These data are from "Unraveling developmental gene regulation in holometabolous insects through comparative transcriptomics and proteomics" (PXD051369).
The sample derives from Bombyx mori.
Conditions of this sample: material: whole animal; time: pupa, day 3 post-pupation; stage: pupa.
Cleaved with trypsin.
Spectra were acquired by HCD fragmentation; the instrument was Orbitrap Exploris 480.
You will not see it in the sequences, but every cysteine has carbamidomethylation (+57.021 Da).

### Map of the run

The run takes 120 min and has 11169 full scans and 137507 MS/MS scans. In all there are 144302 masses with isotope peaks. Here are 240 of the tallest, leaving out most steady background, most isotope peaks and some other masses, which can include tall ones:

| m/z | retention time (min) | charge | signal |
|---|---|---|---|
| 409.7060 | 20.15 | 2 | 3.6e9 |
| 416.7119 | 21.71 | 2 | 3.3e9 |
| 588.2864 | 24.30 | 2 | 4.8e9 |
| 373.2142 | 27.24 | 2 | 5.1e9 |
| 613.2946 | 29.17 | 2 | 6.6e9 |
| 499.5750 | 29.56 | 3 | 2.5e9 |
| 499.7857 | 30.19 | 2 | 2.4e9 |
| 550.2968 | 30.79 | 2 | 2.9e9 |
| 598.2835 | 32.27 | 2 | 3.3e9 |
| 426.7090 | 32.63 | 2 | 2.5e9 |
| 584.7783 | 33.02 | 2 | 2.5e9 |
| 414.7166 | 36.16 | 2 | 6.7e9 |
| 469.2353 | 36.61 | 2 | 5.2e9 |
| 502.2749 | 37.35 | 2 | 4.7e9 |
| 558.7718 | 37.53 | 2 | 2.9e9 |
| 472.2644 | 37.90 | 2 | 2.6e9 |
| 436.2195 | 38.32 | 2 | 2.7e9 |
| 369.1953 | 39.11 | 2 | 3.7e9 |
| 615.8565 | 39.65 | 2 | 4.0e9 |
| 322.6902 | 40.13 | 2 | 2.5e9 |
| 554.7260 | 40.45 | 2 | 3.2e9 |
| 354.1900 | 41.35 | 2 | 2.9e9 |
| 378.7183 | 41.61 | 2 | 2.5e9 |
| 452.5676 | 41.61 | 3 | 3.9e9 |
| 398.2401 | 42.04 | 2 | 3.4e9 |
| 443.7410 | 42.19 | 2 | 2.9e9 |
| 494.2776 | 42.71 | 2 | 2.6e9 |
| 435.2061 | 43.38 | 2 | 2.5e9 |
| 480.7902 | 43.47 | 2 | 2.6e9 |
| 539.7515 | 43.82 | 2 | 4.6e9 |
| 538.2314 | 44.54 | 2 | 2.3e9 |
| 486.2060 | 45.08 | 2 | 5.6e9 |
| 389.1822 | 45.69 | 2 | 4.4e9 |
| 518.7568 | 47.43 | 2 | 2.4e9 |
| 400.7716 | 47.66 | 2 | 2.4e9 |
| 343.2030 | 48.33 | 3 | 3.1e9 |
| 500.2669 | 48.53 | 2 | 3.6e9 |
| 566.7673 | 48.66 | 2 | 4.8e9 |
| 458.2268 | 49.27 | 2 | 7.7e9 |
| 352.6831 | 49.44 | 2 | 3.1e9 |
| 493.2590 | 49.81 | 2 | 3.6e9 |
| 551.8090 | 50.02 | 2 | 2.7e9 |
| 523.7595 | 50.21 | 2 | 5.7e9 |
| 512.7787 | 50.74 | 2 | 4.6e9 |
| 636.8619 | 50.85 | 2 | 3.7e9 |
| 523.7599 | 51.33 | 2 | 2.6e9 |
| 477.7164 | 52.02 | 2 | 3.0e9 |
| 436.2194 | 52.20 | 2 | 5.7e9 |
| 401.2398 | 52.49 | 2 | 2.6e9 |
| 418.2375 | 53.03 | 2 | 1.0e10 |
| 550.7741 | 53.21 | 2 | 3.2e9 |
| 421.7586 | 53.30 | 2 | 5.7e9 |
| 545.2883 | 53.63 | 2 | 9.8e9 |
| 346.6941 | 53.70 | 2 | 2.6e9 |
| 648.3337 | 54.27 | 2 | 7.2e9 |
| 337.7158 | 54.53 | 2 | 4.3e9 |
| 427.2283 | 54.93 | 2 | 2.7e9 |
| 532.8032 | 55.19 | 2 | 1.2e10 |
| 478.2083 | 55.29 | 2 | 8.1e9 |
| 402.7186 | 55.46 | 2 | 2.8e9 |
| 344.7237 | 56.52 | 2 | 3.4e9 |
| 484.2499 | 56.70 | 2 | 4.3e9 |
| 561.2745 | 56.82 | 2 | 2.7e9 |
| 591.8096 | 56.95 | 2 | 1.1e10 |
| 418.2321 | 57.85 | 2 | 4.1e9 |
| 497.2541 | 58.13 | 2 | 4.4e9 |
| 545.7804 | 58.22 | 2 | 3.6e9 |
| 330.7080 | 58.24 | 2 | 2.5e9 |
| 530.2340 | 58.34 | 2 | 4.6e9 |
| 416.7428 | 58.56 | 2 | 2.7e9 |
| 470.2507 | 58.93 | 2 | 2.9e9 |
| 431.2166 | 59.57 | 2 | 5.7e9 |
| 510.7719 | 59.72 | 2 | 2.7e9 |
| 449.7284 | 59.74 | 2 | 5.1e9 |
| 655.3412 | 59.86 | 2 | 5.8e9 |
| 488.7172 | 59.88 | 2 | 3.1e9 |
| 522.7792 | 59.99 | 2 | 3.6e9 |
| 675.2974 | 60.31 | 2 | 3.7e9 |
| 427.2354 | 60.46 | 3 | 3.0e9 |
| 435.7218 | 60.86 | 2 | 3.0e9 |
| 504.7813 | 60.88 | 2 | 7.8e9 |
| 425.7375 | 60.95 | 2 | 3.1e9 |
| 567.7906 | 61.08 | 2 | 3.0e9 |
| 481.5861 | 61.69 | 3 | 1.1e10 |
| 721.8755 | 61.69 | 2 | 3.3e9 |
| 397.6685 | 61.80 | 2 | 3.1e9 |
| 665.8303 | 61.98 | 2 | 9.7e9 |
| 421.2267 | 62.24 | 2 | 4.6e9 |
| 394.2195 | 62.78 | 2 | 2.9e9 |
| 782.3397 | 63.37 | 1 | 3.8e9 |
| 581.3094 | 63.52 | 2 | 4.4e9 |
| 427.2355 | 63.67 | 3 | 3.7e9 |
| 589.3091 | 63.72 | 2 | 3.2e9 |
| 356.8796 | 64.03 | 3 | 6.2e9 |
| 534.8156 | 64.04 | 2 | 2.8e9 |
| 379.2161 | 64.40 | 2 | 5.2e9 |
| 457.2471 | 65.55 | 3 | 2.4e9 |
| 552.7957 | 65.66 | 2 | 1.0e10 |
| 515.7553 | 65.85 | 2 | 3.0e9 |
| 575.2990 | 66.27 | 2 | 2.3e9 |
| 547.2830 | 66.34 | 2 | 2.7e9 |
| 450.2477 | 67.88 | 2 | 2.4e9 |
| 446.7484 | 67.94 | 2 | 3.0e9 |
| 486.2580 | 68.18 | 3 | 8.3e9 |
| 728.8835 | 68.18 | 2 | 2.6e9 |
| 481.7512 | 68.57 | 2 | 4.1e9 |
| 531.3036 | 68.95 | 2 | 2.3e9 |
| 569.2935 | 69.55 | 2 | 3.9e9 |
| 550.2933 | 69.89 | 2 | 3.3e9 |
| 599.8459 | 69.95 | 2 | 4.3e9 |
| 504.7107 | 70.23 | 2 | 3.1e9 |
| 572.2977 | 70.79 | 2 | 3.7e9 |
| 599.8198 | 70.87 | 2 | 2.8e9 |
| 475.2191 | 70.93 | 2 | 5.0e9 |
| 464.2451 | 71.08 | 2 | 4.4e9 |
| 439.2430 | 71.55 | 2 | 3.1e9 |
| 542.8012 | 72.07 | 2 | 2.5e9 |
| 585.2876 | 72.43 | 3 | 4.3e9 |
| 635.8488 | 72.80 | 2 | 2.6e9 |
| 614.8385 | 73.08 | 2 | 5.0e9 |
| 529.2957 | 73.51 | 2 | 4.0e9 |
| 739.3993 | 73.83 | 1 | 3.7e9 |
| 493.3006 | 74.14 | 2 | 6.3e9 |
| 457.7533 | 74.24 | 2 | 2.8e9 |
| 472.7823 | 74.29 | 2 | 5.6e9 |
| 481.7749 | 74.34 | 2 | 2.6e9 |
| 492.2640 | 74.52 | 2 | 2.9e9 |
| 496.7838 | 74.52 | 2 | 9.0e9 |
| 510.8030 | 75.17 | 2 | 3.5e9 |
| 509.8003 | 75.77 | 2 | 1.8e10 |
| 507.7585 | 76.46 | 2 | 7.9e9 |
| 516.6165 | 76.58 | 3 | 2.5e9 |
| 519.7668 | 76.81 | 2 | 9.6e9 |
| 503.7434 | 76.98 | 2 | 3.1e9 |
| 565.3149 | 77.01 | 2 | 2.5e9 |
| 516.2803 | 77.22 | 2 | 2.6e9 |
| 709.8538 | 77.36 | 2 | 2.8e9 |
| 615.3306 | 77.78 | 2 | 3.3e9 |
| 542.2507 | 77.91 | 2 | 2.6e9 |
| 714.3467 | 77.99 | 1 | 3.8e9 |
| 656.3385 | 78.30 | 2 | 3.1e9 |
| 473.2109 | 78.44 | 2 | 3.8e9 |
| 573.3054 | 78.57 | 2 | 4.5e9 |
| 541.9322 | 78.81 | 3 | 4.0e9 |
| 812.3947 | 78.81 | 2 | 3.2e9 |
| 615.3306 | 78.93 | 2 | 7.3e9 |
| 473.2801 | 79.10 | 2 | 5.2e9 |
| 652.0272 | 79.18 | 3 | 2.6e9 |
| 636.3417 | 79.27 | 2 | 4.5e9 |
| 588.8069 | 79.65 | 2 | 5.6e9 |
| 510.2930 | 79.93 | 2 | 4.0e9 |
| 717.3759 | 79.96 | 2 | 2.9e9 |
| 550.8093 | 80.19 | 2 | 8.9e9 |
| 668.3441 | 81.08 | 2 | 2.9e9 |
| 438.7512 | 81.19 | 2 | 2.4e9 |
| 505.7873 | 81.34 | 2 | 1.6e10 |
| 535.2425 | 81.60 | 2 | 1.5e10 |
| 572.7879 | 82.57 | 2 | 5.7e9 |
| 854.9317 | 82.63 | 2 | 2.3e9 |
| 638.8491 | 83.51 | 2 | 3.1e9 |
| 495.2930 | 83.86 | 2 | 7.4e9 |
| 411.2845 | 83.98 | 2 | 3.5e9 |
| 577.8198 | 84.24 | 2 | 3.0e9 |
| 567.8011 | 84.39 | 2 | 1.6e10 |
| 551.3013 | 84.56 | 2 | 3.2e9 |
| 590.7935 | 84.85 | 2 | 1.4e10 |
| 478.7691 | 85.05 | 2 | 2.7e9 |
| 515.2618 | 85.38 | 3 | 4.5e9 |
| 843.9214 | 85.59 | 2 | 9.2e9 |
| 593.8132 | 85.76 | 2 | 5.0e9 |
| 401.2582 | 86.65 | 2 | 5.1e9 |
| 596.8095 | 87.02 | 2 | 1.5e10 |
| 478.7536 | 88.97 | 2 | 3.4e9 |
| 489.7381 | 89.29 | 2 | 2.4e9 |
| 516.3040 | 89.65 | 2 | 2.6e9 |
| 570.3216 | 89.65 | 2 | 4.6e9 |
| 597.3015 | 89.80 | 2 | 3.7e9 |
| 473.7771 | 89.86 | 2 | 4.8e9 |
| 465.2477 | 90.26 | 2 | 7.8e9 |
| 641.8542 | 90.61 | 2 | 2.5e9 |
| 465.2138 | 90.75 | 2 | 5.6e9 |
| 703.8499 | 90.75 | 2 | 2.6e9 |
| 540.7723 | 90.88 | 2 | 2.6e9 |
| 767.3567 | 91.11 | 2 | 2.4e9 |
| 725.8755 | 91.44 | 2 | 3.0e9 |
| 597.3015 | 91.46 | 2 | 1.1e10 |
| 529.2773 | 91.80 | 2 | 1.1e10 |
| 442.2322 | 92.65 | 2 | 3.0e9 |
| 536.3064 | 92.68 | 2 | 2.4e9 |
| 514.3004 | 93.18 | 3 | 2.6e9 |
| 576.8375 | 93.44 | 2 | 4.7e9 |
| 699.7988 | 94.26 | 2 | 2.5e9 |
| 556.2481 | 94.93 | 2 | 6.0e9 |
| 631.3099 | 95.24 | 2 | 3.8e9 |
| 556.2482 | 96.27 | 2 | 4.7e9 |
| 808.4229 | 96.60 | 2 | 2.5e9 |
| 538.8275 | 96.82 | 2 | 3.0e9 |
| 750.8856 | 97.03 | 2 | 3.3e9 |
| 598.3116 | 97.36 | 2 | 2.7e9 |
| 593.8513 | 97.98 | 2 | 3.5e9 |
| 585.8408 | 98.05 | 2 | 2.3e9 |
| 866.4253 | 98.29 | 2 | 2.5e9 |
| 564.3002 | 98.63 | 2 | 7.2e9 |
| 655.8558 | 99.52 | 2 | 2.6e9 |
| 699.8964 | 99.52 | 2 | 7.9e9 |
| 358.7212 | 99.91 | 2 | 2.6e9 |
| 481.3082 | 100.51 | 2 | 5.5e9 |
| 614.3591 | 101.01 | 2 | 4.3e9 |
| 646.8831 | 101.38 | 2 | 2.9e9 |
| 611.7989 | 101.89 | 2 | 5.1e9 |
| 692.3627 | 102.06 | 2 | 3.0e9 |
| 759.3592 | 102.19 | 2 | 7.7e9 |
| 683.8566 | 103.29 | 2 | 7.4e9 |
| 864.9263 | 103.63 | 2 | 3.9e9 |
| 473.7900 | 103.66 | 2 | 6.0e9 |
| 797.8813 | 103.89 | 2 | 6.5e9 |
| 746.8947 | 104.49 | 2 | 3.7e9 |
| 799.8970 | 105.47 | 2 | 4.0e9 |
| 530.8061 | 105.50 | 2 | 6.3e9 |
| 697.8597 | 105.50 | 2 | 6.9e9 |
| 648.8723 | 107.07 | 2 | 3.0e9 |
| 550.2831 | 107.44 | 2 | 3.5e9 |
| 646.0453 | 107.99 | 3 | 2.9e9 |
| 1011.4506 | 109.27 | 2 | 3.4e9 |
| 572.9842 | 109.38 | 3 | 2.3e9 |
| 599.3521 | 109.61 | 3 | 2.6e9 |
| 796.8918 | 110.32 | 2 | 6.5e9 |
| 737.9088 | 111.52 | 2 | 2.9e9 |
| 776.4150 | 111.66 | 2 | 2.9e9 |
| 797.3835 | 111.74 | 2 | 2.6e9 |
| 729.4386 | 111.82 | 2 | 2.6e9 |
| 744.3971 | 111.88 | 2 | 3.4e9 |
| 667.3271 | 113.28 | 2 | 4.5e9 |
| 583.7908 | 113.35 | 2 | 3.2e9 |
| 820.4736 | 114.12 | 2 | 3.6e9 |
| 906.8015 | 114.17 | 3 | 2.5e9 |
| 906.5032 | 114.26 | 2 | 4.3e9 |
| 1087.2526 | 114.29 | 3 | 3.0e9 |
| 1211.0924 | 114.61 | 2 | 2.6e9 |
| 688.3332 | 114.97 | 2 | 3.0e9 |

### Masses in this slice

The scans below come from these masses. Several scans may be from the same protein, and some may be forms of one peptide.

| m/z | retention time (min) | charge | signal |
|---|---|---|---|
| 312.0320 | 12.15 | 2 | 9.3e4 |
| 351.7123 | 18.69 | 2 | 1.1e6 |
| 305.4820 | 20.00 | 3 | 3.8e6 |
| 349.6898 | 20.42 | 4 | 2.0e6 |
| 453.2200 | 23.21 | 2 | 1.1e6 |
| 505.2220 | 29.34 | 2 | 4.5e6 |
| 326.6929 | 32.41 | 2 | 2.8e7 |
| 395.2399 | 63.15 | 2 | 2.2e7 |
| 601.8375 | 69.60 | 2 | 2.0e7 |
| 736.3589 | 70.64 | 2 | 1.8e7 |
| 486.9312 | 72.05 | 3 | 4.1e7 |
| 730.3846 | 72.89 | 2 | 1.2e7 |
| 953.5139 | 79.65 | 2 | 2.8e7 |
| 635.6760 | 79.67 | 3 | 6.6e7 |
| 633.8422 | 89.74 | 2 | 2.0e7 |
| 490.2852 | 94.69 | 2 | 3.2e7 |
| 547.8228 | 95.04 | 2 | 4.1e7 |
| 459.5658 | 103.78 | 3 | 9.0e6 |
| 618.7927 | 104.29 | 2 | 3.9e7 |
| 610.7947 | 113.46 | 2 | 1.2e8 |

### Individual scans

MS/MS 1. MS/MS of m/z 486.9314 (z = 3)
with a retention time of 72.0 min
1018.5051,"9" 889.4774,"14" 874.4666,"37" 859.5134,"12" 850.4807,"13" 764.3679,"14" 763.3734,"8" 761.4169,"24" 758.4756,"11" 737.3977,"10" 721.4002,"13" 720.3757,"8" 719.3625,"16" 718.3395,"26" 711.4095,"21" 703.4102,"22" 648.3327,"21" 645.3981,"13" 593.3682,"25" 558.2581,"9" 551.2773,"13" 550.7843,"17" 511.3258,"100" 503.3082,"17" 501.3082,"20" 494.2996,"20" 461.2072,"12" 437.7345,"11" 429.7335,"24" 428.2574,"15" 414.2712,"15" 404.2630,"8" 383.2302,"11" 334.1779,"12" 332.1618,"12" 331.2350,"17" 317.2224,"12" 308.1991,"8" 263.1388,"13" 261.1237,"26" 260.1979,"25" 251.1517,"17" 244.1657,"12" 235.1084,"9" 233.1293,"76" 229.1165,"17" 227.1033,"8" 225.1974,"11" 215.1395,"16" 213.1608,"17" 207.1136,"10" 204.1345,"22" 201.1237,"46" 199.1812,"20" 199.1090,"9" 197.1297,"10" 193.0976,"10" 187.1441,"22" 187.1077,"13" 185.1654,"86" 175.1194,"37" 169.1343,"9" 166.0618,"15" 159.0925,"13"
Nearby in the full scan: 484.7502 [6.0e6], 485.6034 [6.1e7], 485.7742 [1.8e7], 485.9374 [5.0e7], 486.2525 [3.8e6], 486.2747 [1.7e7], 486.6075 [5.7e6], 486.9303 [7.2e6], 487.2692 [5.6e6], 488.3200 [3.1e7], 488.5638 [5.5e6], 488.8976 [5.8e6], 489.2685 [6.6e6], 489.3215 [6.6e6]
Potential peptides:
#1 VIDLEQLEDTKR (99%)
Source protein: CAP-Gly domain-containing protein (A0A8R2GBP8)
Fragment matches: y1 at 175.1194 | a2 at 185.1654 | b2 at 213.1608 | y3 at 404.2630 | y5 at 648.3327 | y6 at 761.4169 | y7 at 889.4774
Likely co-fragmented peptide: KTVTAM(+15.99)DVVYALK (3+), giving y2 at 260.1979 | y3 at 331.2350 | y4 at 494.2996 | b5 at 501.3082 | y5 at 593.3682

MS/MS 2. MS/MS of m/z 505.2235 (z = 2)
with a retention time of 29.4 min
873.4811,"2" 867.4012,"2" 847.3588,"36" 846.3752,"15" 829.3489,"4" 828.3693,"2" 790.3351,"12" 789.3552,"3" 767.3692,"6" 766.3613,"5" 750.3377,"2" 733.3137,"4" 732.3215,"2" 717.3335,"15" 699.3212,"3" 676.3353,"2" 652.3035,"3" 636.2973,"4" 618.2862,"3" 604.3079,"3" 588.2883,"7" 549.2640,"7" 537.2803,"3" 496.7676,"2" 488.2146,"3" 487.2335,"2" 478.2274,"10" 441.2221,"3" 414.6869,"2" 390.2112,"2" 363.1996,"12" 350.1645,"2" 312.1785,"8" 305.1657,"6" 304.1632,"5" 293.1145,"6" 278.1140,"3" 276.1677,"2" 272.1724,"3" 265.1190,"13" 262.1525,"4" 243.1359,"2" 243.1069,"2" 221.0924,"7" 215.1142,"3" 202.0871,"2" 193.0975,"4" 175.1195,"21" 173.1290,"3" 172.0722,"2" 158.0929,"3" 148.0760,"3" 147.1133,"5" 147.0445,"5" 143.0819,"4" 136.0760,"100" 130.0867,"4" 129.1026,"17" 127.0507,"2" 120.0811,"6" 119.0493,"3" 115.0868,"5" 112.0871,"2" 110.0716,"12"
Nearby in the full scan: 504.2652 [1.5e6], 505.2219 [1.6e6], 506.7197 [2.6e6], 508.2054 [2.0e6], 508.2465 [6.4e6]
Potential peptides:
#1 YEEFEHR (99%)
Source protein: Major facilitator superfamily (MFS) profile domain-containing protein (A0A8R2DPH6)
Fragment matches: Imm-H at 110.0716 | Imm-R-17 at 112.0871 | Imm-F at 120.0811 | Imm-Y at 136.0760 | y1-17 at 158.0929 | y1 at 175.1195 | a2 at 265.1190 | b2 at 293.1145 | y2 at 312.1785 | y5-18(2+) at 350.1645 | y6-18(2+) at 414.6869 | y3 at 441.2221 | y4 at 588.2883 | y5-18 at 699.3212 | y5 at 717.3335 | y6-18 at 828.3693 | y6-17 at 829.3489 | y6 at 846.3752

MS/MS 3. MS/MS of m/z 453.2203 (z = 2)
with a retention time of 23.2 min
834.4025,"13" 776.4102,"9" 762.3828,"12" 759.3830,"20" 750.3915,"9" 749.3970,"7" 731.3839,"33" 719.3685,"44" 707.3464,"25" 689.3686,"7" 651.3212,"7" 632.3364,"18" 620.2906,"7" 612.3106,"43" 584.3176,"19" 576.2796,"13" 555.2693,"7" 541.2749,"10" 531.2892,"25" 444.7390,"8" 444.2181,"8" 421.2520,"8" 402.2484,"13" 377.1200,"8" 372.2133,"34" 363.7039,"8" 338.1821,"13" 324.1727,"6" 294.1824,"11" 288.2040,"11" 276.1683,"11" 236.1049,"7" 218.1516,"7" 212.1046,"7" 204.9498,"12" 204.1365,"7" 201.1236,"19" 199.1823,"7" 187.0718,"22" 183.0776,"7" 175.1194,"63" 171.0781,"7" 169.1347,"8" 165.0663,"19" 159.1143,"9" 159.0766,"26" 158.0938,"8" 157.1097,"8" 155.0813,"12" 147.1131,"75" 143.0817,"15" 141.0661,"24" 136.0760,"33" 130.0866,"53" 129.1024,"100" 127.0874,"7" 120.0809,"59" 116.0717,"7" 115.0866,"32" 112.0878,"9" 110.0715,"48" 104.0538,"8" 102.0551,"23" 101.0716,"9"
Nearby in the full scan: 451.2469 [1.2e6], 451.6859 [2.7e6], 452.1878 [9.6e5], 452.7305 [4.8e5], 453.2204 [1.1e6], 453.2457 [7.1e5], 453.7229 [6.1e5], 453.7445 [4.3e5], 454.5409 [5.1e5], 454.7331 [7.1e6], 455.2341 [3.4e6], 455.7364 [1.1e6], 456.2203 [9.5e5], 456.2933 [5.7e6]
Potential peptides:
#1 ADSTENLR (99%)
Source protein: Peptidase S1 domain-containing protein (A0A8R1WNB9)
Fragment matches: Imm-E at 102.0551 | Imm-R-17 at 112.0878 | y1-18 at 157.1097 | y1-17 at 158.0938 | a2 at 159.0766 | y1 at 175.1194 | b2 at 187.0718 | y2 at 288.2040 | y3 at 402.2484 | p-18(2+) at 444.2181 | y4 at 531.2892 | y5 at 632.3364 | y6 at 719.3685 | y7 at 834.4025

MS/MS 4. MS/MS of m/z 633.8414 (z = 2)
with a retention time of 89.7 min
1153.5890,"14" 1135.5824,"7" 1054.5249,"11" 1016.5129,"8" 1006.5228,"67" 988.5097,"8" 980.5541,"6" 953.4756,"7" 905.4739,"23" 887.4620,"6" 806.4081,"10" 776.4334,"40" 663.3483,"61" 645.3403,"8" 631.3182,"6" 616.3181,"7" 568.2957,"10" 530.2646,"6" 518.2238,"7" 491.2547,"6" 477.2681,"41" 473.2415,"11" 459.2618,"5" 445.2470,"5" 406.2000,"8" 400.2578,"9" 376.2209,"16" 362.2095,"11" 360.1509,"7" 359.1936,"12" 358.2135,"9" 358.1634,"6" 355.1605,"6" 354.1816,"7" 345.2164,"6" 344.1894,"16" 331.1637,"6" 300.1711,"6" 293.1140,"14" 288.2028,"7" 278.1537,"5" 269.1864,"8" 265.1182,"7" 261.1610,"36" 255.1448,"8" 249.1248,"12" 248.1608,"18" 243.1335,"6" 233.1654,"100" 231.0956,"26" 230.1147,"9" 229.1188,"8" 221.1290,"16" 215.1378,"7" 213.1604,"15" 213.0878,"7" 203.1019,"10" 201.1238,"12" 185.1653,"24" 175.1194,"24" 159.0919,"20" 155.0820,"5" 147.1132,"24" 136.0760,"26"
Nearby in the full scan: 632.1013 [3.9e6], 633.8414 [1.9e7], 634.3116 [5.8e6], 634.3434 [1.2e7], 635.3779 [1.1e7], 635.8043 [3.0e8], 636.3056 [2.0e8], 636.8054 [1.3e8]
Potential peptides:
#1 LFTEIWTQTK (99%)
Source protein: Major facilitator superfamily (MFS) profile domain-containing protein (A0A8R2DPH6)
Fragment matches: y1 at 147.1132 | Imm-W at 159.0919 | internal-EI-28 at 215.1378 | internal-FT-28 at 221.1290 | internal-TQ at 230.1147 | a2 at 233.1654 | internal-EI at 243.1335 | y2 at 248.1608 | internal-FT at 249.1248 | b2 at 261.1610 | internal-IW at 300.1711 | internal-TQT at 331.1637 | y3-18 at 358.2135 | y3-17 at 359.1936 | b3 at 362.2095 | y3 at 376.2209 | y4-18 at 459.2618 | b4-18 at 473.2415 | y4 at 477.2681 | b4 at 491.2547 | internal-TEIW at 530.2646 | y9-18(2+) at 568.2957 | y5-18 at 645.3403 | y5 at 663.3483 | y6 at 776.4334 | y7-18 at 887.4620 | y7 at 905.4739 | y8-18 at 988.5097 | y8 at 1006.5228 | y9-18 at 1135.5824 | y9 at 1153.5890

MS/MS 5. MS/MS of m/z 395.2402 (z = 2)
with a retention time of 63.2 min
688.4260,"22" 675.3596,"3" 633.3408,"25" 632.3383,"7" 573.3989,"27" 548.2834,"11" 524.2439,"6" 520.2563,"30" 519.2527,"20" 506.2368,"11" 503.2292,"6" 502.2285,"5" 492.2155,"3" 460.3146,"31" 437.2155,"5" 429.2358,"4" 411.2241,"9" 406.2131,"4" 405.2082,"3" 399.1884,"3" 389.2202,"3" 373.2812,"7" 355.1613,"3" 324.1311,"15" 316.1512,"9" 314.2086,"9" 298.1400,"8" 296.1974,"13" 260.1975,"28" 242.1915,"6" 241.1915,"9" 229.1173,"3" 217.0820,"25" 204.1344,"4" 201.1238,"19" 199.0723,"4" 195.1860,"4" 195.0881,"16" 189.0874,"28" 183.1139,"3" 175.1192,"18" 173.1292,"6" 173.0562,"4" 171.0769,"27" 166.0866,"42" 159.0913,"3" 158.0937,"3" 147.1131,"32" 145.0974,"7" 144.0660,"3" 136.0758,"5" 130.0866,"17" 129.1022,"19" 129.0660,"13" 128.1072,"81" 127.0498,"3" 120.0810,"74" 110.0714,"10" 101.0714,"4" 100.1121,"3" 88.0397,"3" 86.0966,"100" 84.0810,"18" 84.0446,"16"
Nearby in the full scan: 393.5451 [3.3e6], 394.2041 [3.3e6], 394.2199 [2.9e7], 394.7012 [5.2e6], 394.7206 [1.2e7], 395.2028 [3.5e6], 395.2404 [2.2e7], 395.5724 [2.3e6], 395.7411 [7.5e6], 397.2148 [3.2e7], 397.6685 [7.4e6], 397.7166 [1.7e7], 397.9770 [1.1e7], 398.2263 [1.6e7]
Potential peptides:
#1 TDISLLK (99%)
Source protein: Peptidase S1 domain-containing protein (A0A8R1WNB9)
Fragment matches: Imm-K-17 at 84.0810 | Imm-L/I at 86.0966 | Imm-D at 88.0397 | y1-18 at 129.1022 | y1-17 at 130.0866 | y1 at 147.1131 | a2 at 189.0874 | b2-18 at 199.0723 | b2 at 217.0820 | y2 at 260.1975 | internal-ISL-18 at 296.1974 | internal-DIS-18 at 298.1400 | internal-ISL at 314.2086 | internal-DIS at 316.1512 | y3 at 373.2812 | b4-18 at 399.1884 | internal-DISL at 429.2358 | y4 at 460.3146 | y5 at 573.3989 | y6 at 688.4260

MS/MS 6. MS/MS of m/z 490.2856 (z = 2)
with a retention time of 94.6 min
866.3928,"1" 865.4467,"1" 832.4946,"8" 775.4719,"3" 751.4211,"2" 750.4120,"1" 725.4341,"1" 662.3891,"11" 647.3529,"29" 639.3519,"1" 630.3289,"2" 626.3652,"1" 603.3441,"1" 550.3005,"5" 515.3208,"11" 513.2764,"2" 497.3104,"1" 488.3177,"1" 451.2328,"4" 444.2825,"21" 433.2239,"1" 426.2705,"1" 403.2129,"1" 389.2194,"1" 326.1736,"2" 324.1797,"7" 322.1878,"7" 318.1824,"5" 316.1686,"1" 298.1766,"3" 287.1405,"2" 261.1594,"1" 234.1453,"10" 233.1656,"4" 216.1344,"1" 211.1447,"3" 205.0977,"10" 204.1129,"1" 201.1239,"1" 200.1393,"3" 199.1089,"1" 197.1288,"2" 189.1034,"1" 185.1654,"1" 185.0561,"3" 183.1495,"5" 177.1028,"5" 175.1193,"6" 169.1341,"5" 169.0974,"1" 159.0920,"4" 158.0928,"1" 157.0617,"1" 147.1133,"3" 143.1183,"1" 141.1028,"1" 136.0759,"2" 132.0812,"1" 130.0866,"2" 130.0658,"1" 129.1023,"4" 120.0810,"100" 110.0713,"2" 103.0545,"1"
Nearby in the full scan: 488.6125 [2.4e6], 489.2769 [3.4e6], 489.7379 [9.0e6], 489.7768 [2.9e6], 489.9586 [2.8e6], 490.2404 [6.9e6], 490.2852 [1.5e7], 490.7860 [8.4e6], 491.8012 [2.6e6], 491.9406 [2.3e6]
Potential peptides:
#1 FGLFAPISK (99%)
Source protein: CAP-Gly domain-containing protein (A0A8R2GBP8)
Fragment matches: Imm-F at 120.0810 | y1-18 at 129.1023 | y1-17 at 130.0866 | internal-AP-28 at 141.1028 | y1 at 147.1133 | internal-AP at 169.0974 | a2 at 177.1028 | internal-PI-28 at 183.1495 | internal-IS at 201.1239 | b2 at 205.0977 | internal-PI at 211.1447 | y2-18 at 216.1344 | internal-LF-28 at 233.1656 | y2 at 234.1453 | internal-LF at 261.1594 | internal-PIS at 298.1766 | internal-FAP at 316.1686 | b3 at 318.1824 | internal-GLFA at 389.2194 | y4-18 at 426.2705 | y4 at 444.2825 | y5-18 at 497.3104 | y5 at 515.3208 | y6 at 662.3891 | y7 at 775.4719 | y8 at 832.4946

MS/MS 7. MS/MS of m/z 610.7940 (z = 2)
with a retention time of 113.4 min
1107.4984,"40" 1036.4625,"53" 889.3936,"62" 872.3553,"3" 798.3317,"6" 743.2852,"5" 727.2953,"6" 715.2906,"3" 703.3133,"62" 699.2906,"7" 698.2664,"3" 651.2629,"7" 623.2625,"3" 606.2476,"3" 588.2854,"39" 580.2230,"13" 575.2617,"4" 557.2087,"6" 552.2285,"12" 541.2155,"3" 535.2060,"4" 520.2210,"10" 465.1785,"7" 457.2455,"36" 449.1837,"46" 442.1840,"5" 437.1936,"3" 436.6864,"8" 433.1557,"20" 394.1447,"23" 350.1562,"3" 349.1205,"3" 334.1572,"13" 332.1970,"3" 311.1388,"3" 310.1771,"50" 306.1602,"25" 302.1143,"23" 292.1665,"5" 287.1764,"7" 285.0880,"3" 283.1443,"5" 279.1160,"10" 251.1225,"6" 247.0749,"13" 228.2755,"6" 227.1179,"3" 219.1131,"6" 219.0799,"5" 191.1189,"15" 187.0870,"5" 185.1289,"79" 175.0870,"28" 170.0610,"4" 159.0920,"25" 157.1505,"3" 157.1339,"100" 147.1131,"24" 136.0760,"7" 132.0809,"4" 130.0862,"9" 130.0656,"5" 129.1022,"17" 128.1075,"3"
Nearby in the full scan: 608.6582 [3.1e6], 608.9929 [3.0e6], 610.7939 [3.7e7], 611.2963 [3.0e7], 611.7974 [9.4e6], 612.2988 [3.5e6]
Potential peptides:
#1 IAFWDMFYK (99%)
Source protein: Carboxylic ester hydrolase (101737366, A0A8R1WMJ4)
Fragment matches: y1-18 at 129.1022 | y1-17 at 130.0862 | Imm-Y at 136.0760 | y1 at 147.1131 | a2 at 157.1339 | Imm-W at 159.0920 | b2 at 185.1289 | internal-AF-28 at 191.1189 | internal-DM-28 at 219.0799 | internal-AF at 219.1131 | internal-DM at 247.0749 | internal-MF-28 at 251.1225 | internal-MF at 279.1160 | internal-FY-28 at 283.1443 | y2-18 at 292.1665 | internal-WD at 302.1143 | internal-FW-28 at 306.1602 | y2 at 310.1771 | internal-FY at 311.1388 | b3 at 332.1970 | internal-FW at 334.1572 | internal-DMF at 394.1447 | internal-WDM at 433.1557 | y6-17(2+) at 436.6864 | internal-MFY at 442.1840 | internal-FWD at 449.1837 | y3 at 457.2455 | internal-AFWD at 520.2210 | internal-DMFY at 557.2087 | internal-FWDM at 580.2230 | y4 at 588.2854 | y5 at 703.3133 | y6 at 889.3936 | y7 at 1036.4625 | y8 at 1107.4984

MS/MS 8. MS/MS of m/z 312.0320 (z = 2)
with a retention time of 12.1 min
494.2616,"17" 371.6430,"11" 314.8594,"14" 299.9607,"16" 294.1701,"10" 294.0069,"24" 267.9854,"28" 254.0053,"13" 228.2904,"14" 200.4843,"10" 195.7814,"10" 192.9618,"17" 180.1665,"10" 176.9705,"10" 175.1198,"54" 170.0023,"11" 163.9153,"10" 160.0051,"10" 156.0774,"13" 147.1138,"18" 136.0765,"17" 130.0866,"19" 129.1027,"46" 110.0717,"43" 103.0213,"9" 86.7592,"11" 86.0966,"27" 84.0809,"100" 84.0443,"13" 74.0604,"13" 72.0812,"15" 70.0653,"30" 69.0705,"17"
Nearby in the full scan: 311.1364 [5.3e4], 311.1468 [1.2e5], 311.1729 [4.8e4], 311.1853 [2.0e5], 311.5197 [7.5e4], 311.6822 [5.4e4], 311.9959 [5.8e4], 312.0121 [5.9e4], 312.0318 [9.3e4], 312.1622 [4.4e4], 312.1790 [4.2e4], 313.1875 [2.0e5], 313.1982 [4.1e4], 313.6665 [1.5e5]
Potential peptides: not identified

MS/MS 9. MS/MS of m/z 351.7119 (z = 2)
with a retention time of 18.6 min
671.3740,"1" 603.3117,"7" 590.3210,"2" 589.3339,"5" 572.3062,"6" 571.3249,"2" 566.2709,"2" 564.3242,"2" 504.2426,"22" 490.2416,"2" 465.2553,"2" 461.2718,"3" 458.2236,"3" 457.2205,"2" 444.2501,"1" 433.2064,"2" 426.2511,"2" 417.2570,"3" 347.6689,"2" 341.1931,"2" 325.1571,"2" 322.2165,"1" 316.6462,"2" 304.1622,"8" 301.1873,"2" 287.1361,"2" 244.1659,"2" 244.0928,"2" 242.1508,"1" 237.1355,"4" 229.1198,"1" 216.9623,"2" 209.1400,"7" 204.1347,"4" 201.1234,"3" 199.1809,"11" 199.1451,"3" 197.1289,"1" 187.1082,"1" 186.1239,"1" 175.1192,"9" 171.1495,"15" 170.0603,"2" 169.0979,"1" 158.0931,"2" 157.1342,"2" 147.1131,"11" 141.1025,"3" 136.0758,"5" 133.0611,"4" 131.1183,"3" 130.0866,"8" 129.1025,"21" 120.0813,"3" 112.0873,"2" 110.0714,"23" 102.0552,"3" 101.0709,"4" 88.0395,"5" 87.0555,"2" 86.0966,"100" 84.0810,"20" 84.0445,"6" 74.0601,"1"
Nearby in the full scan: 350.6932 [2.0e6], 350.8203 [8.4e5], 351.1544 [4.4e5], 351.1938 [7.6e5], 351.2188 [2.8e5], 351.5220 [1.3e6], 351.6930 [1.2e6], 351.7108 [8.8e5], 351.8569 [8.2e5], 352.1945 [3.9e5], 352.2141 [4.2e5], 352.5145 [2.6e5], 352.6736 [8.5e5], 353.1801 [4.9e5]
Potential peptides: no reliable match

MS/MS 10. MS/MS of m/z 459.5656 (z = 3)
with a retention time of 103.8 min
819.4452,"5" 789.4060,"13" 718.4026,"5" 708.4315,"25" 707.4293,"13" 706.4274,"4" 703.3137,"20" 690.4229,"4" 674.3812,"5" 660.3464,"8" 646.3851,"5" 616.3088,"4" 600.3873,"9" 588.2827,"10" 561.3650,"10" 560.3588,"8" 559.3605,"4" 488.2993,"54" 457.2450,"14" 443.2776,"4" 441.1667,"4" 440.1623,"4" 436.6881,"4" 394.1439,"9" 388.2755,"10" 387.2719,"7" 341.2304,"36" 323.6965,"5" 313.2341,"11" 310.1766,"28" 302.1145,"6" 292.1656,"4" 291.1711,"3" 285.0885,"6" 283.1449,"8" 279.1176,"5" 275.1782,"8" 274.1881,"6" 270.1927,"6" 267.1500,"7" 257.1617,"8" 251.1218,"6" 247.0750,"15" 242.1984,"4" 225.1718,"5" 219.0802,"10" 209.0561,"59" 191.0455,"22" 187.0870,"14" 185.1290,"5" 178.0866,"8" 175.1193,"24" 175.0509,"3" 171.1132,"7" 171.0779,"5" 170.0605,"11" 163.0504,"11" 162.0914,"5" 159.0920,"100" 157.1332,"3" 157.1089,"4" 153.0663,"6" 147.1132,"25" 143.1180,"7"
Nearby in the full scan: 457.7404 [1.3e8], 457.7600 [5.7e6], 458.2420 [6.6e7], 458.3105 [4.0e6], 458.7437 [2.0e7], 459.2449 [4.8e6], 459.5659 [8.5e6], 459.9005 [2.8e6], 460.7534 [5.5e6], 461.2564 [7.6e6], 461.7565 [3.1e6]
Relative to scan 7, this peptide measures about 156.10 Da heavier. The peaks in common include that scan's y1, y2, y3, y4 and y5. Shifted by that mass: that scan's b2 to 341.2304 (b3 here), b3 to 488.2993 (b4 here).
Potential peptides:
#1 RIAFWDMFYK (99%)
Source protein: Carboxylic ester hydrolase (101737366, A0A8R1WMJ4)
Fragment matches: y1 at 147.1132 | internal-IA-28 at 157.1332 | Imm-W at 159.0920 | internal-IA at 185.1290 | internal-DM-28 at 219.0802 | a2 at 242.1984 | internal-DM at 247.0750 | internal-MF-28 at 251.1218 | b2 at 270.1927 | internal-MF at 279.1176 | y2-18 at 292.1656 | internal-WD at 302.1145 | y2 at 310.1766 | a3 at 313.2341 | b3 at 341.2304 | internal-DMF at 394.1439 | y6-17(2+) at 436.6881 | y3 at 457.2450 | b4 at 488.2993 | y4 at 588.2827 | a5 at 646.3851 | b5 at 674.3812 | y5 at 703.3137 | b6 at 789.4060

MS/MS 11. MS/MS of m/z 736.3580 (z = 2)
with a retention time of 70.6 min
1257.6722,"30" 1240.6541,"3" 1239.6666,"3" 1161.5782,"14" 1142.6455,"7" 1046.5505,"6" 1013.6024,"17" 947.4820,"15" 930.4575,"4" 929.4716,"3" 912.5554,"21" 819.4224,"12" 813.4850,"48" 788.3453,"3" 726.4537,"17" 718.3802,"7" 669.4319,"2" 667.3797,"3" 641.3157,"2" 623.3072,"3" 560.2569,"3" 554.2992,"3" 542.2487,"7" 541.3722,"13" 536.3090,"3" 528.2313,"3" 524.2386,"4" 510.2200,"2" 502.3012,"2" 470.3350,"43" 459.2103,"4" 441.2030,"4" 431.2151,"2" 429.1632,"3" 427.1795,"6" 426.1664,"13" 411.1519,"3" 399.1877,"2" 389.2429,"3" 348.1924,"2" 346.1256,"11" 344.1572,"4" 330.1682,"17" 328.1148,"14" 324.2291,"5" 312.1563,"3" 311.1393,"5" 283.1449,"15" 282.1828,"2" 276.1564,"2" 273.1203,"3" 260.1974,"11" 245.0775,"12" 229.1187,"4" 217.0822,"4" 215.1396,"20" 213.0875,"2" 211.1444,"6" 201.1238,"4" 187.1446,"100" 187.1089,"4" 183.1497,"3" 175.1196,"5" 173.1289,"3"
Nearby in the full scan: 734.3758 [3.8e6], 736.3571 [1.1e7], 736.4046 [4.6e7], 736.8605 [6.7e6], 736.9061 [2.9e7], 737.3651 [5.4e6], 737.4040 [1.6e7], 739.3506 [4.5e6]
Potential peptides:
#1 YFDVQTSEVVER (99%)
Source protein: Protein YIPF (101739390, A0A8R2AJ34)
Fragment matches: y1 at 175.1196 | a2 at 283.1449 | b2 at 311.1393 | b3 at 426.1664 | y4 at 502.3012 | y6 at 718.3802 | y7 at 819.4224 | y8-18 at 929.4716 | y8-17 at 930.4575 | y8 at 947.4820 | y9 at 1046.5505 | y10 at 1161.5782
Likely co-fragmented peptide: TIDETVSGQAPILK (2+), giving b2 at 215.1396 | y2 at 260.1974 | b3 at 330.1682 | b4 at 459.2103 | y4 at 470.3350 | y5 at 541.3722 | b5 at 560.2569 | y6 at 669.4319 | y7 at 726.4537 | y8 at 813.4850 | y9 at 912.5554 | y10 at 1013.6024 | y11 at 1142.6455 | y12 at 1257.6722

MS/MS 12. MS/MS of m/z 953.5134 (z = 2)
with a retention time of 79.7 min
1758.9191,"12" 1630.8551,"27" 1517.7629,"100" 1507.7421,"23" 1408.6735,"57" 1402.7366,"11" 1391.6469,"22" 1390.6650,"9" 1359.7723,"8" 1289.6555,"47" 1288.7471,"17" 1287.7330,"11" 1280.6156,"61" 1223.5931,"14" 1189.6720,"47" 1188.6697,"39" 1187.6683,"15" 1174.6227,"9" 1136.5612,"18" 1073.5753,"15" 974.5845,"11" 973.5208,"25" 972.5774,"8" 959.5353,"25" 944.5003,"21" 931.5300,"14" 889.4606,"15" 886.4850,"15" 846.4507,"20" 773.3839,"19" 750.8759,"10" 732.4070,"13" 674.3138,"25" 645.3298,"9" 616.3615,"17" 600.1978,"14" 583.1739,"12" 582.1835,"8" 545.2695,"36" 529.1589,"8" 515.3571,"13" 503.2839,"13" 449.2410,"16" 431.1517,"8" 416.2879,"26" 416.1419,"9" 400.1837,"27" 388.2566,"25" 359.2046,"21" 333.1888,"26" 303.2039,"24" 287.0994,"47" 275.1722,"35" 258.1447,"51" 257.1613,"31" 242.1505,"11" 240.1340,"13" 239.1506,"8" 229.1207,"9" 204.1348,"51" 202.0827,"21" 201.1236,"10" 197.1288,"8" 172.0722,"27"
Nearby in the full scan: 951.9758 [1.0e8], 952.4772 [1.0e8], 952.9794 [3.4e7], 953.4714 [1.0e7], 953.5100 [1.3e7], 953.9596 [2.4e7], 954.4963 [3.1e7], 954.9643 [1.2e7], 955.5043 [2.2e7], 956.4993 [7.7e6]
Potential peptides:
#1 TTRPYLNINTDLDIQK picked at isotope +1 (99%)
Source protein: Carboxylic ester hydrolase (101737366, A0A8R1WMJ4)
Fragment matches: y2-18 at 257.1613 | y2-17 at 258.1447 | y2 at 275.1722 | b3 at 359.2046 | y3 at 388.2566 | y4 at 503.2839 | y5 at 616.3615 | b11(2+) at 645.3298 | b6 at 732.4070 | b13-17(2+) at 750.8759 | b7 at 846.4507 | p-17(2+) at 944.5003 | b8 at 959.5353 | b9 at 1073.5753 | b10 at 1174.6227 | b11 at 1289.6555 | b12 at 1402.7366 | b13 at 1517.7629 | b14 at 1630.8551 | b15 at 1758.9191

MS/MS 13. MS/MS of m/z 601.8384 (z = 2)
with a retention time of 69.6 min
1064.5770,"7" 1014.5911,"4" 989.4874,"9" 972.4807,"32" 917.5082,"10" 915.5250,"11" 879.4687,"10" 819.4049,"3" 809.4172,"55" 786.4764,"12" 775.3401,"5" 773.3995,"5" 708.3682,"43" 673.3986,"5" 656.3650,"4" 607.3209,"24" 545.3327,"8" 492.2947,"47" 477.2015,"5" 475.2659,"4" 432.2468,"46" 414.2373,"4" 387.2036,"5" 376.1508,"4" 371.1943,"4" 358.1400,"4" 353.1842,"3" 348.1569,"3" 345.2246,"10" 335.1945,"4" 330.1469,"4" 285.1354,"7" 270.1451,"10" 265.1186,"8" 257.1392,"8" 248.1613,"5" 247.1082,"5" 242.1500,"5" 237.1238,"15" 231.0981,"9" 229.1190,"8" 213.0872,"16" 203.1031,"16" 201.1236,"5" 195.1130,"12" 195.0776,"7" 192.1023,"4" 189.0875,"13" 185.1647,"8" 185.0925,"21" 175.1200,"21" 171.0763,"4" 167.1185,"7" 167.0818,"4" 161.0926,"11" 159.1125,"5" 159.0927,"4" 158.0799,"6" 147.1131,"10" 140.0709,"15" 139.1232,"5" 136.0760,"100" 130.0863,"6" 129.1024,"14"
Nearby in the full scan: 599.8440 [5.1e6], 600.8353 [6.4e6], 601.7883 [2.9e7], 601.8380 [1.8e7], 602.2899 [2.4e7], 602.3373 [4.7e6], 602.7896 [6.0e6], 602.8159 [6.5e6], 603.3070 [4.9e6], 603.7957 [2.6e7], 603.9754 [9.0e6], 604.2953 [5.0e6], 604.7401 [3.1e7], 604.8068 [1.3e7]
Potential peptides:
#1 TSVELQIPSTK (99%)
Source protein: Peptidase S1 domain-containing protein (A0A8R1WNB9)
Fragment matches: y1-18 at 129.1024 | y1-17 at 130.0863 | y1 at 147.1131 | a2 at 161.0926 | b2-18 at 171.0763 | b2 at 189.0875 | y2 at 248.1613 | b3-18 at 270.1451 | y3 at 335.1945 | y4-18 at 414.2373 | y4 at 432.2468 | y5 at 545.3327 | y6-17 at 656.3650 | y6 at 673.3986 | y7 at 786.4764 | y8 at 915.5250 | y9 at 1014.5911
Likely co-fragmented peptide: ETYTTDFGIR (2+), giving y1 at 175.1200 | b2 at 231.0981 | y3 at 345.2246 | y4 at 492.2947 | y5 at 607.3209 | y6 at 708.3682 | y7 at 809.4172 | y8 at 972.4807

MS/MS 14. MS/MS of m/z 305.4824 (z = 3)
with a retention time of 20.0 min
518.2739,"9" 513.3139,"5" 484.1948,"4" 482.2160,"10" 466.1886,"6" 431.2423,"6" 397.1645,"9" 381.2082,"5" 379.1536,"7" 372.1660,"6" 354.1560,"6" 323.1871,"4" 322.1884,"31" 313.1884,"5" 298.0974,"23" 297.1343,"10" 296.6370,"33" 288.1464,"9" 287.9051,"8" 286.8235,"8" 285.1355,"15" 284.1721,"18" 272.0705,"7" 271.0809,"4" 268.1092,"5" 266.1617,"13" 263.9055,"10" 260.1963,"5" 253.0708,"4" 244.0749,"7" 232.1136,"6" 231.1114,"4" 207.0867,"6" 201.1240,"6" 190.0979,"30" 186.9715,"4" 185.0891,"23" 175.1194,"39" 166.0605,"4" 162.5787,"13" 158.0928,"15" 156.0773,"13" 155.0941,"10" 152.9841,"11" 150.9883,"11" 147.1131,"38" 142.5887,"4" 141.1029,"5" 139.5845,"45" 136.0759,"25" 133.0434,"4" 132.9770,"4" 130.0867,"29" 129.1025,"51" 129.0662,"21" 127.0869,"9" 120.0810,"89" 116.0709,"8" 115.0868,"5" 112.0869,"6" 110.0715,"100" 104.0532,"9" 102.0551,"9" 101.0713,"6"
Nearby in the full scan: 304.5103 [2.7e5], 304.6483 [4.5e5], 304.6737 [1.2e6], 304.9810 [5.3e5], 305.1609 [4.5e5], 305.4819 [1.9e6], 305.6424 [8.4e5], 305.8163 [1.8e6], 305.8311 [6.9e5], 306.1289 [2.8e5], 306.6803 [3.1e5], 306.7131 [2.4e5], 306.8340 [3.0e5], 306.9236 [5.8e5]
Potential peptides:
#1 HCVSFHK (99%)
Source protein: Peptidase S1 domain-containing protein (A0A8R1WNB9)
Fragment matches: Imm-H at 110.0715 | Imm-F at 120.0810 | y1-18 at 129.1025 | y1-17 at 130.0867 | Imm-C(cam) at 133.0434 | y2(2+) at 142.5887 | y1 at 147.1131 | y2-18 at 266.1617 | y2 at 284.1721 | b2 at 298.0974 | internal-SFH-18 at 354.1560 | internal-SFH at 372.1660 | b3-18 at 379.1536 | b3 at 397.1645 | y3 at 431.2423 | b4-18 at 466.1886 | b4 at 484.1948 | y4 at 518.2739

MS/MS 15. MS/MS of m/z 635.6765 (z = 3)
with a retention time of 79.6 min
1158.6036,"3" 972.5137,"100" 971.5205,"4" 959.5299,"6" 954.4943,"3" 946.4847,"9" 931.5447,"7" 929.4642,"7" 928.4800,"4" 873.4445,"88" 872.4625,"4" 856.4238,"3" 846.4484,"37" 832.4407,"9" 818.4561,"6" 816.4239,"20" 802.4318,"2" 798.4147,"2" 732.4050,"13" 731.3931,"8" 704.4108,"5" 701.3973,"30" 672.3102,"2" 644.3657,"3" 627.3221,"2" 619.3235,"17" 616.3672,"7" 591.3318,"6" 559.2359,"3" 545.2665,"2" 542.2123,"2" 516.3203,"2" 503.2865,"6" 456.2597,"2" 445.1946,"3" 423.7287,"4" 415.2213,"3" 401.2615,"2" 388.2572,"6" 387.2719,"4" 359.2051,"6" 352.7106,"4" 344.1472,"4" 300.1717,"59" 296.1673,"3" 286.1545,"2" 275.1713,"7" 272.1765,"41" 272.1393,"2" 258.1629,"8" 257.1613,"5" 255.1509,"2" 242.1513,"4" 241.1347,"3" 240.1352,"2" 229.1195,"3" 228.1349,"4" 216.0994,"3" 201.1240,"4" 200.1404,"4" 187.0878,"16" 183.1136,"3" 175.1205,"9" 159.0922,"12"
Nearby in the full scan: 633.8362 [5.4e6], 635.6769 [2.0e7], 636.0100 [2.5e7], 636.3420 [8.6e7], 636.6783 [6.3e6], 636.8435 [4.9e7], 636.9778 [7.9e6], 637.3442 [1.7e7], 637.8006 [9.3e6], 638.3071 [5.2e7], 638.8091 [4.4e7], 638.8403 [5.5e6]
Potential peptides:
#1 TTRPYLNINTDLDIQK (99%)
Source protein: Carboxylic ester hydrolase (101737366, A0A8R1WMJ4)
Fragment matches: y2-18 at 257.1613 | y2 at 275.1713 | y5-17(2+) at 300.1717 | internal-DLD at 344.1472 | b3 at 359.2051 | y3 at 388.2572 | b7-17(2+) at 415.2213 | b7(2+) at 423.7287 | internal-TDLD at 445.1946 | b4 at 456.2597 | y4 at 503.2865 | y5 at 616.3672 | b5 at 619.3235 | a6 at 704.4108 | y6 at 731.3931 | b6 at 732.4050 | a7 at 818.4561 | y7 at 832.4407 | b7 at 846.4484 | y8-18 at 928.4800 | y8-17 at 929.4642 | y8 at 946.4847 | b8 at 959.5299

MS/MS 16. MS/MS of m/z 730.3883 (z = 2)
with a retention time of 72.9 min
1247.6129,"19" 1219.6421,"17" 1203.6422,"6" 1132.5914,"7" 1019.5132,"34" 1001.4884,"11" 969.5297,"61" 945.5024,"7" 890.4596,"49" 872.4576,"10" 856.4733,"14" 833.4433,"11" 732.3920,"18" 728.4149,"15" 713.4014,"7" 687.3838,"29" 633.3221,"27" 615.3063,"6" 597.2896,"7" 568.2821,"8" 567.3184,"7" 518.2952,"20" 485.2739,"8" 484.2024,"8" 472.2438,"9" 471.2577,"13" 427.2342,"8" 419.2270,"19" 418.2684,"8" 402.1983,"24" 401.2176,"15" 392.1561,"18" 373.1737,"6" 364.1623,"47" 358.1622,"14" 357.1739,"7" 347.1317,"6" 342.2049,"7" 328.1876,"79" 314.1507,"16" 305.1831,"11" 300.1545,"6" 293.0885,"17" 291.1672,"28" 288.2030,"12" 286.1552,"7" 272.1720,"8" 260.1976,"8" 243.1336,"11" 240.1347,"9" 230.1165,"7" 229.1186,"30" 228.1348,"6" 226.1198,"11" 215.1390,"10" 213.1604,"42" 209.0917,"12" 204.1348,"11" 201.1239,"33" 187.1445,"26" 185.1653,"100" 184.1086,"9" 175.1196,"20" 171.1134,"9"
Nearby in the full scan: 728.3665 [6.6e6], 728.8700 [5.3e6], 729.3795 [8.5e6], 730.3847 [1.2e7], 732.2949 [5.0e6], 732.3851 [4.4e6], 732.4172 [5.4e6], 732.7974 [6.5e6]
Compared with scan 1, this peptide measures about 0.99 Da heavier. Shared peaks include that scan's b2 and y1. Moved by the same mass: scan 1's y7 to 890.4596.
Potential peptides:
#1 VIDLEQ(+0.98)LEDTKR (65%)
Source protein: CAP-Gly domain-containing protein (A0A8R2GBP8), if the peptide is right
Fragment matches: y1 at 175.1196 | a2 at 185.1653 | b2 at 213.1604 | b3 at 328.1876 | internal-IDL at 342.2049 | internal-DLE at 358.1622 | y10-18(2+) at 615.3063 | y7-18 at 872.4576 | y7 at 890.4596 | y8-18 at 1001.4884 | y8 at 1019.5132 | y9 at 1132.5914 | y10 at 1247.6129

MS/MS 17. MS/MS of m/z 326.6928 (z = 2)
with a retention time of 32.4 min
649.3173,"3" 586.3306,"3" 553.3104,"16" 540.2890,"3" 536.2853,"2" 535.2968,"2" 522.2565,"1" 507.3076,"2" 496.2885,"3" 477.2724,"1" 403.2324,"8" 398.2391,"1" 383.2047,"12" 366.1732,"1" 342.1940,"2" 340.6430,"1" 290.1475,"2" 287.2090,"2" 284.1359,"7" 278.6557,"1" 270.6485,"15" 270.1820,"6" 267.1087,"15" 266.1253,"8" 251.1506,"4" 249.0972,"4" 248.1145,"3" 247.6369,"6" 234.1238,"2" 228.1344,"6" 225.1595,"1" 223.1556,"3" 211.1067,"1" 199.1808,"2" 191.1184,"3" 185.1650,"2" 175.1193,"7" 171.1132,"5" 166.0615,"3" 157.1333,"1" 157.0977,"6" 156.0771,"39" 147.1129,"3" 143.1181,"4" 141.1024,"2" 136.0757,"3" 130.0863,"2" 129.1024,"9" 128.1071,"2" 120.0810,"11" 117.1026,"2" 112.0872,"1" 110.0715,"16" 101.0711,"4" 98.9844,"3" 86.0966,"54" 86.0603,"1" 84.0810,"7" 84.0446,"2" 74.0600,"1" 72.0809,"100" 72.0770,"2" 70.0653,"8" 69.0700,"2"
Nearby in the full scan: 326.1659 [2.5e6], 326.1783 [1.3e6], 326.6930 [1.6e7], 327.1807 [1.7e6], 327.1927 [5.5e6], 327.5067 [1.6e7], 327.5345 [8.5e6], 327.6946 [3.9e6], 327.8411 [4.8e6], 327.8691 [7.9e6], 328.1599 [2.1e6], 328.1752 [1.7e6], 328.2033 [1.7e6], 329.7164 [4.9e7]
Potential peptides: unidentified

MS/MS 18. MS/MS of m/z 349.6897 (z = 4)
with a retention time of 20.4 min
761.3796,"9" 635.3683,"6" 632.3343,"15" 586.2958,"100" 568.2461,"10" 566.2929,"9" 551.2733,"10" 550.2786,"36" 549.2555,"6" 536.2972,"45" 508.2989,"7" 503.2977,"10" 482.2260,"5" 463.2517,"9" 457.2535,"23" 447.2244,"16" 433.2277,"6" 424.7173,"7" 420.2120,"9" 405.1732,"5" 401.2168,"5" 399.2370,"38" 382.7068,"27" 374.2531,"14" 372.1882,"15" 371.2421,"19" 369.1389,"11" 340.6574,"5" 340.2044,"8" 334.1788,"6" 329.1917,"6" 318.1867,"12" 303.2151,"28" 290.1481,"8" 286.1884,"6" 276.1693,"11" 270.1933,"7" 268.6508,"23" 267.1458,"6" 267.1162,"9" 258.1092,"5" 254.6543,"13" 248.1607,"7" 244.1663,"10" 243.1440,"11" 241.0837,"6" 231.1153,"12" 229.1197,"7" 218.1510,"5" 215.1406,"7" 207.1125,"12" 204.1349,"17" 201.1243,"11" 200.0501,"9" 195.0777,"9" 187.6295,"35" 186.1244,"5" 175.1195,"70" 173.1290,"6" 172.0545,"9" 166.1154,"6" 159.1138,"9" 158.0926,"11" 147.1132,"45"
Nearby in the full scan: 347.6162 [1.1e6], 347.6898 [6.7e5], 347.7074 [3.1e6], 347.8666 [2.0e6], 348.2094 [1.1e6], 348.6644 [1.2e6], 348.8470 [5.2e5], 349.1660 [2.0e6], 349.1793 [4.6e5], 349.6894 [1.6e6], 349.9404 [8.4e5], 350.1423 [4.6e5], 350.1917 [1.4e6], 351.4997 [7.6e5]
Potential peptides:
#1 RLEHVEEEAKR (99%)
Source protein: Peptidase S1 domain-containing protein (A0A8R1WNB9)
Fragment matches: y1-17 at 158.0926 | y1 at 175.1195 | y3(2+) at 187.6295 | internal-VE-28 at 201.1243 | internal-VE at 229.1197 | y4-18(2+) at 243.1440 | b4(2+) at 268.6508 | b2 at 270.1933 | y2-17 at 286.1884 | y2 at 303.2151 | b5(2+) at 318.1867 | a3 at 371.2421 | y6-18(2+) at 372.1882 | y3 at 374.2531 | b6(2+) at 382.7068 | b3 at 399.2370 | b7(2+) at 447.2244 | y4 at 503.2977 | a4 at 508.2989 | b4 at 536.2972 | y5 at 632.3343 | b5 at 635.3683 | y6 at 761.3796

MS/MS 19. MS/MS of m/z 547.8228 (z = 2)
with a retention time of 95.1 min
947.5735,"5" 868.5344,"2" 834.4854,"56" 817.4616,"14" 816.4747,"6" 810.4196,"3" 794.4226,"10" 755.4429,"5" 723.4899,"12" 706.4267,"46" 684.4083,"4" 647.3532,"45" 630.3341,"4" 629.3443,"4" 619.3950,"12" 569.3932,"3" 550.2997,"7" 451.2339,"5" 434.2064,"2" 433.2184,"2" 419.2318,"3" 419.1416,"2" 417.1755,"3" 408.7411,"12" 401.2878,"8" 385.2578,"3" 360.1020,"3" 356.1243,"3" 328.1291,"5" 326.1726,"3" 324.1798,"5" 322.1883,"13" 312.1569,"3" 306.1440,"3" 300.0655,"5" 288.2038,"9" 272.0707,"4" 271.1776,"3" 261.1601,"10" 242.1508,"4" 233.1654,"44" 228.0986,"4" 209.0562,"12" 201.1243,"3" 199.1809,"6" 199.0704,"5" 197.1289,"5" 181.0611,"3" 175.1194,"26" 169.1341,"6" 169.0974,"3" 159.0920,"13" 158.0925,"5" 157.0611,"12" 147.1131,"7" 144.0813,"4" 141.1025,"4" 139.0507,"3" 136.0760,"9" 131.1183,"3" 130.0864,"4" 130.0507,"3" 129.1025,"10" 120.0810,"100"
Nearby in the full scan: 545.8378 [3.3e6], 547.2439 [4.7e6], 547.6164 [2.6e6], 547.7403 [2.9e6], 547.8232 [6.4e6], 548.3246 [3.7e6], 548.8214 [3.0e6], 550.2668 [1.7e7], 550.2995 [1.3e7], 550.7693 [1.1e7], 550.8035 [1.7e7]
Potential peptides:
#1 FLQSAFLIR (99%)
Source protein: Peptidase S1 domain-containing protein (A0A8R1WNB9)
Fragment matches: Imm-F at 120.0810 | y1-17 at 158.0925 | y1 at 175.1194 | a2 at 233.1654 | internal-LQ at 242.1508 | b2 at 261.1601 | y2-17 at 271.1776 | y2 at 288.2038 | internal-SAF at 306.1440 | y3 at 401.2878 | y7-18(2+) at 408.7411 | internal-SAFL at 419.2318 | internal-QSAF at 434.2064 | y5 at 619.3950 | y6 at 706.4267 | y7-18 at 816.4747 | y7-17 at 817.4616 | y7 at 834.4854 | y8 at 947.5735

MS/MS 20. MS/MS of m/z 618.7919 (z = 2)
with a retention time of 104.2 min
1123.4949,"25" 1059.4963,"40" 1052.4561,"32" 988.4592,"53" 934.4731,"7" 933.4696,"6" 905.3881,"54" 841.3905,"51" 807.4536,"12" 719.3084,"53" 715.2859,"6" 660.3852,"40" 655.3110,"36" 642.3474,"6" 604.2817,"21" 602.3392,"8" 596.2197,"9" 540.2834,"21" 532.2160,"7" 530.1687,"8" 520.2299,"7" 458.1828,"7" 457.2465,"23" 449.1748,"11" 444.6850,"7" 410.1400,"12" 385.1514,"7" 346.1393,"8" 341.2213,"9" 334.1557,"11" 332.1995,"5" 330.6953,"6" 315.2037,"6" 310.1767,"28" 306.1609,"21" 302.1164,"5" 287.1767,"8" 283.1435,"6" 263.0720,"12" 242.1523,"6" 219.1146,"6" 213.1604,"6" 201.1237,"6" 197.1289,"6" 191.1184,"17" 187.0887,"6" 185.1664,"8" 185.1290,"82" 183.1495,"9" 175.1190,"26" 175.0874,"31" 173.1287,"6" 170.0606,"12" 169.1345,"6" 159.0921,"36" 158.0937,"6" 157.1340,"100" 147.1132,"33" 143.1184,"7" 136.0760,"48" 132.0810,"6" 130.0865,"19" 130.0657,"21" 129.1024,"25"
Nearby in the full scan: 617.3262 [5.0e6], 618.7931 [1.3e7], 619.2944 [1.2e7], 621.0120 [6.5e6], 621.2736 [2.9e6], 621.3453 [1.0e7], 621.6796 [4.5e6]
Compared with scan 7, the neutral mass is about 16.00 Da heavier. Shared peaks include that scan's b2, b3, y1, y2 and y3. Moved by the same mass: that scan's y4 to 604.2817, y5 to 719.3084, y6 to 905.3881, y7 to 1052.4561, y8 to 1123.4949.
Potential peptides:
#1 IAFWDM(+15.99)FYK (99%)
Source protein: Carboxylic ester hydrolase (101737366, A0A8R1WMJ4)
Fragment matches: y1-18 at 129.1024 | y1-17 at 130.0865 | Imm-Y at 136.0760 | y1 at 147.1132 | a2 at 157.1340 | Imm-W at 159.0921 | b2 at 185.1290 | internal-AF-28 at 191.1184 | internal-AF at 219.1146 | internal-DM(+15.99) at 263.0720 | internal-WD at 302.1164 | internal-FW-28 at 306.1609 | y2 at 310.1767 | b3 at 332.1995 | internal-FW at 334.1557 | internal-DM(+15.99)F at 410.1400 | y6-17(2+) at 444.6850 | y3 at 457.2465 | y4-64 at 540.2834 | internal-FWDM(+15.99) at 596.2197 | y4 at 604.2817 | y5-64 at 655.3110 | y5 at 719.3084 | y6-64 at 841.3905 | y6 at 905.3881 | y7-64 at 988.4592 | y7 at 1052.4561 | y8-64 at 1059.4963 | y8 at 1123.4949

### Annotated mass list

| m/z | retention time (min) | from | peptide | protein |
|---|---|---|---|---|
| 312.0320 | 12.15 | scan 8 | no label | - |
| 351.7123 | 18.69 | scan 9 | no label | - |
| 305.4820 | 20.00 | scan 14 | HCVSFHK | Peptidase S1 domain-containing protein (A0A8R1WNB9) |
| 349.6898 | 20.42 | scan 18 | RLEHVEEEAKR | Peptidase S1 domain-containing protein (A0A8R1WNB9) |
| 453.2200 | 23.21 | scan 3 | ADSTENLR | Peptidase S1 domain-containing protein (A0A8R1WNB9) |
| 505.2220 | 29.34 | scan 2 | YEEFEHR | Major facilitator superfamily (MFS) profile domain-containing protein (A0A8R2DPH6) |
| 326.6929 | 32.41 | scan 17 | no label | - |
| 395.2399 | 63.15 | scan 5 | TDISLLK | Peptidase S1 domain-containing protein (A0A8R1WNB9) |
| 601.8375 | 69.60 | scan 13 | TSVELQIPSTK | Peptidase S1 domain-containing protein (A0A8R1WNB9) |
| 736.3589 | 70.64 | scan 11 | YFDVQTSEVVER | Protein YIPF (A0A8R2AJ34) |
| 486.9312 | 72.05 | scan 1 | VIDLEQLEDTKR | CAP-Gly domain-containing protein (A0A8R2GBP8) |
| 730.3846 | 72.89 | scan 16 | VIDLEQ(+0.98)LEDTKR (uncertain) | CAP-Gly domain-containing protein (A0A8R2GBP8), if the peptide is right |
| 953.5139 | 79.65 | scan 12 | TTRPYLNINTDLDIQK picked at isotope +1 | Carboxylic ester hydrolase (A0A8R1WMJ4) |
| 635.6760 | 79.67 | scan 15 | TTRPYLNINTDLDIQK | Carboxylic ester hydrolase (A0A8R1WMJ4) |
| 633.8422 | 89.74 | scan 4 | LFTEIWTQTK | Major facilitator superfamily (MFS) profile domain-containing protein (A0A8R2DPH6) |
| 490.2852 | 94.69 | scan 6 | FGLFAPISK | CAP-Gly domain-containing protein (A0A8R2GBP8) |
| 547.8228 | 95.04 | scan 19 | FLQSAFLIR | Peptidase S1 domain-containing protein (A0A8R1WNB9) |
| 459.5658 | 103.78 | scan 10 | RIAFWDMFYK | Carboxylic ester hydrolase (A0A8R1WMJ4) |
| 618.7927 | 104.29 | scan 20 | IAFWDM(+15.99)FYK | Carboxylic ester hydrolase (A0A8R1WMJ4) |
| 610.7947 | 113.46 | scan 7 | IAFWDMFYK | Carboxylic ester hydrolase (A0A8R1WMJ4) |

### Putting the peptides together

- Scans 1 and 6: 2 peptides of CAP-Gly domain-containing protein (A0A8R2GBP8). These scans cover residues 352-360 and 737-748 of its 1819 residues. Scan 16 may belong here too.
- Scans 2 and 4: 2 peptides of Major facilitator superfamily (MFS) profile domain-containing protein (A0A8R2DPH6). These scans cover residues 302-311 and 350-356 of its 536 residues.
- Scans 3, 5, 13, 14, 18 and 19: 6 peptides of Peptidase S1 domain-containing protein (A0A8R1WNB9). These scans cover residues 54-62, 131-137, 185-195, 282-288, 375-382 and 387-397 of its 441 residues.
- Scans 7, 10, 12, 15 and 20: 3 peptides of Carboxylic ester hydrolase (101737366, A0A8R1WMJ4). These scans cover residues 496-511 and 517-526 of its 540 residues.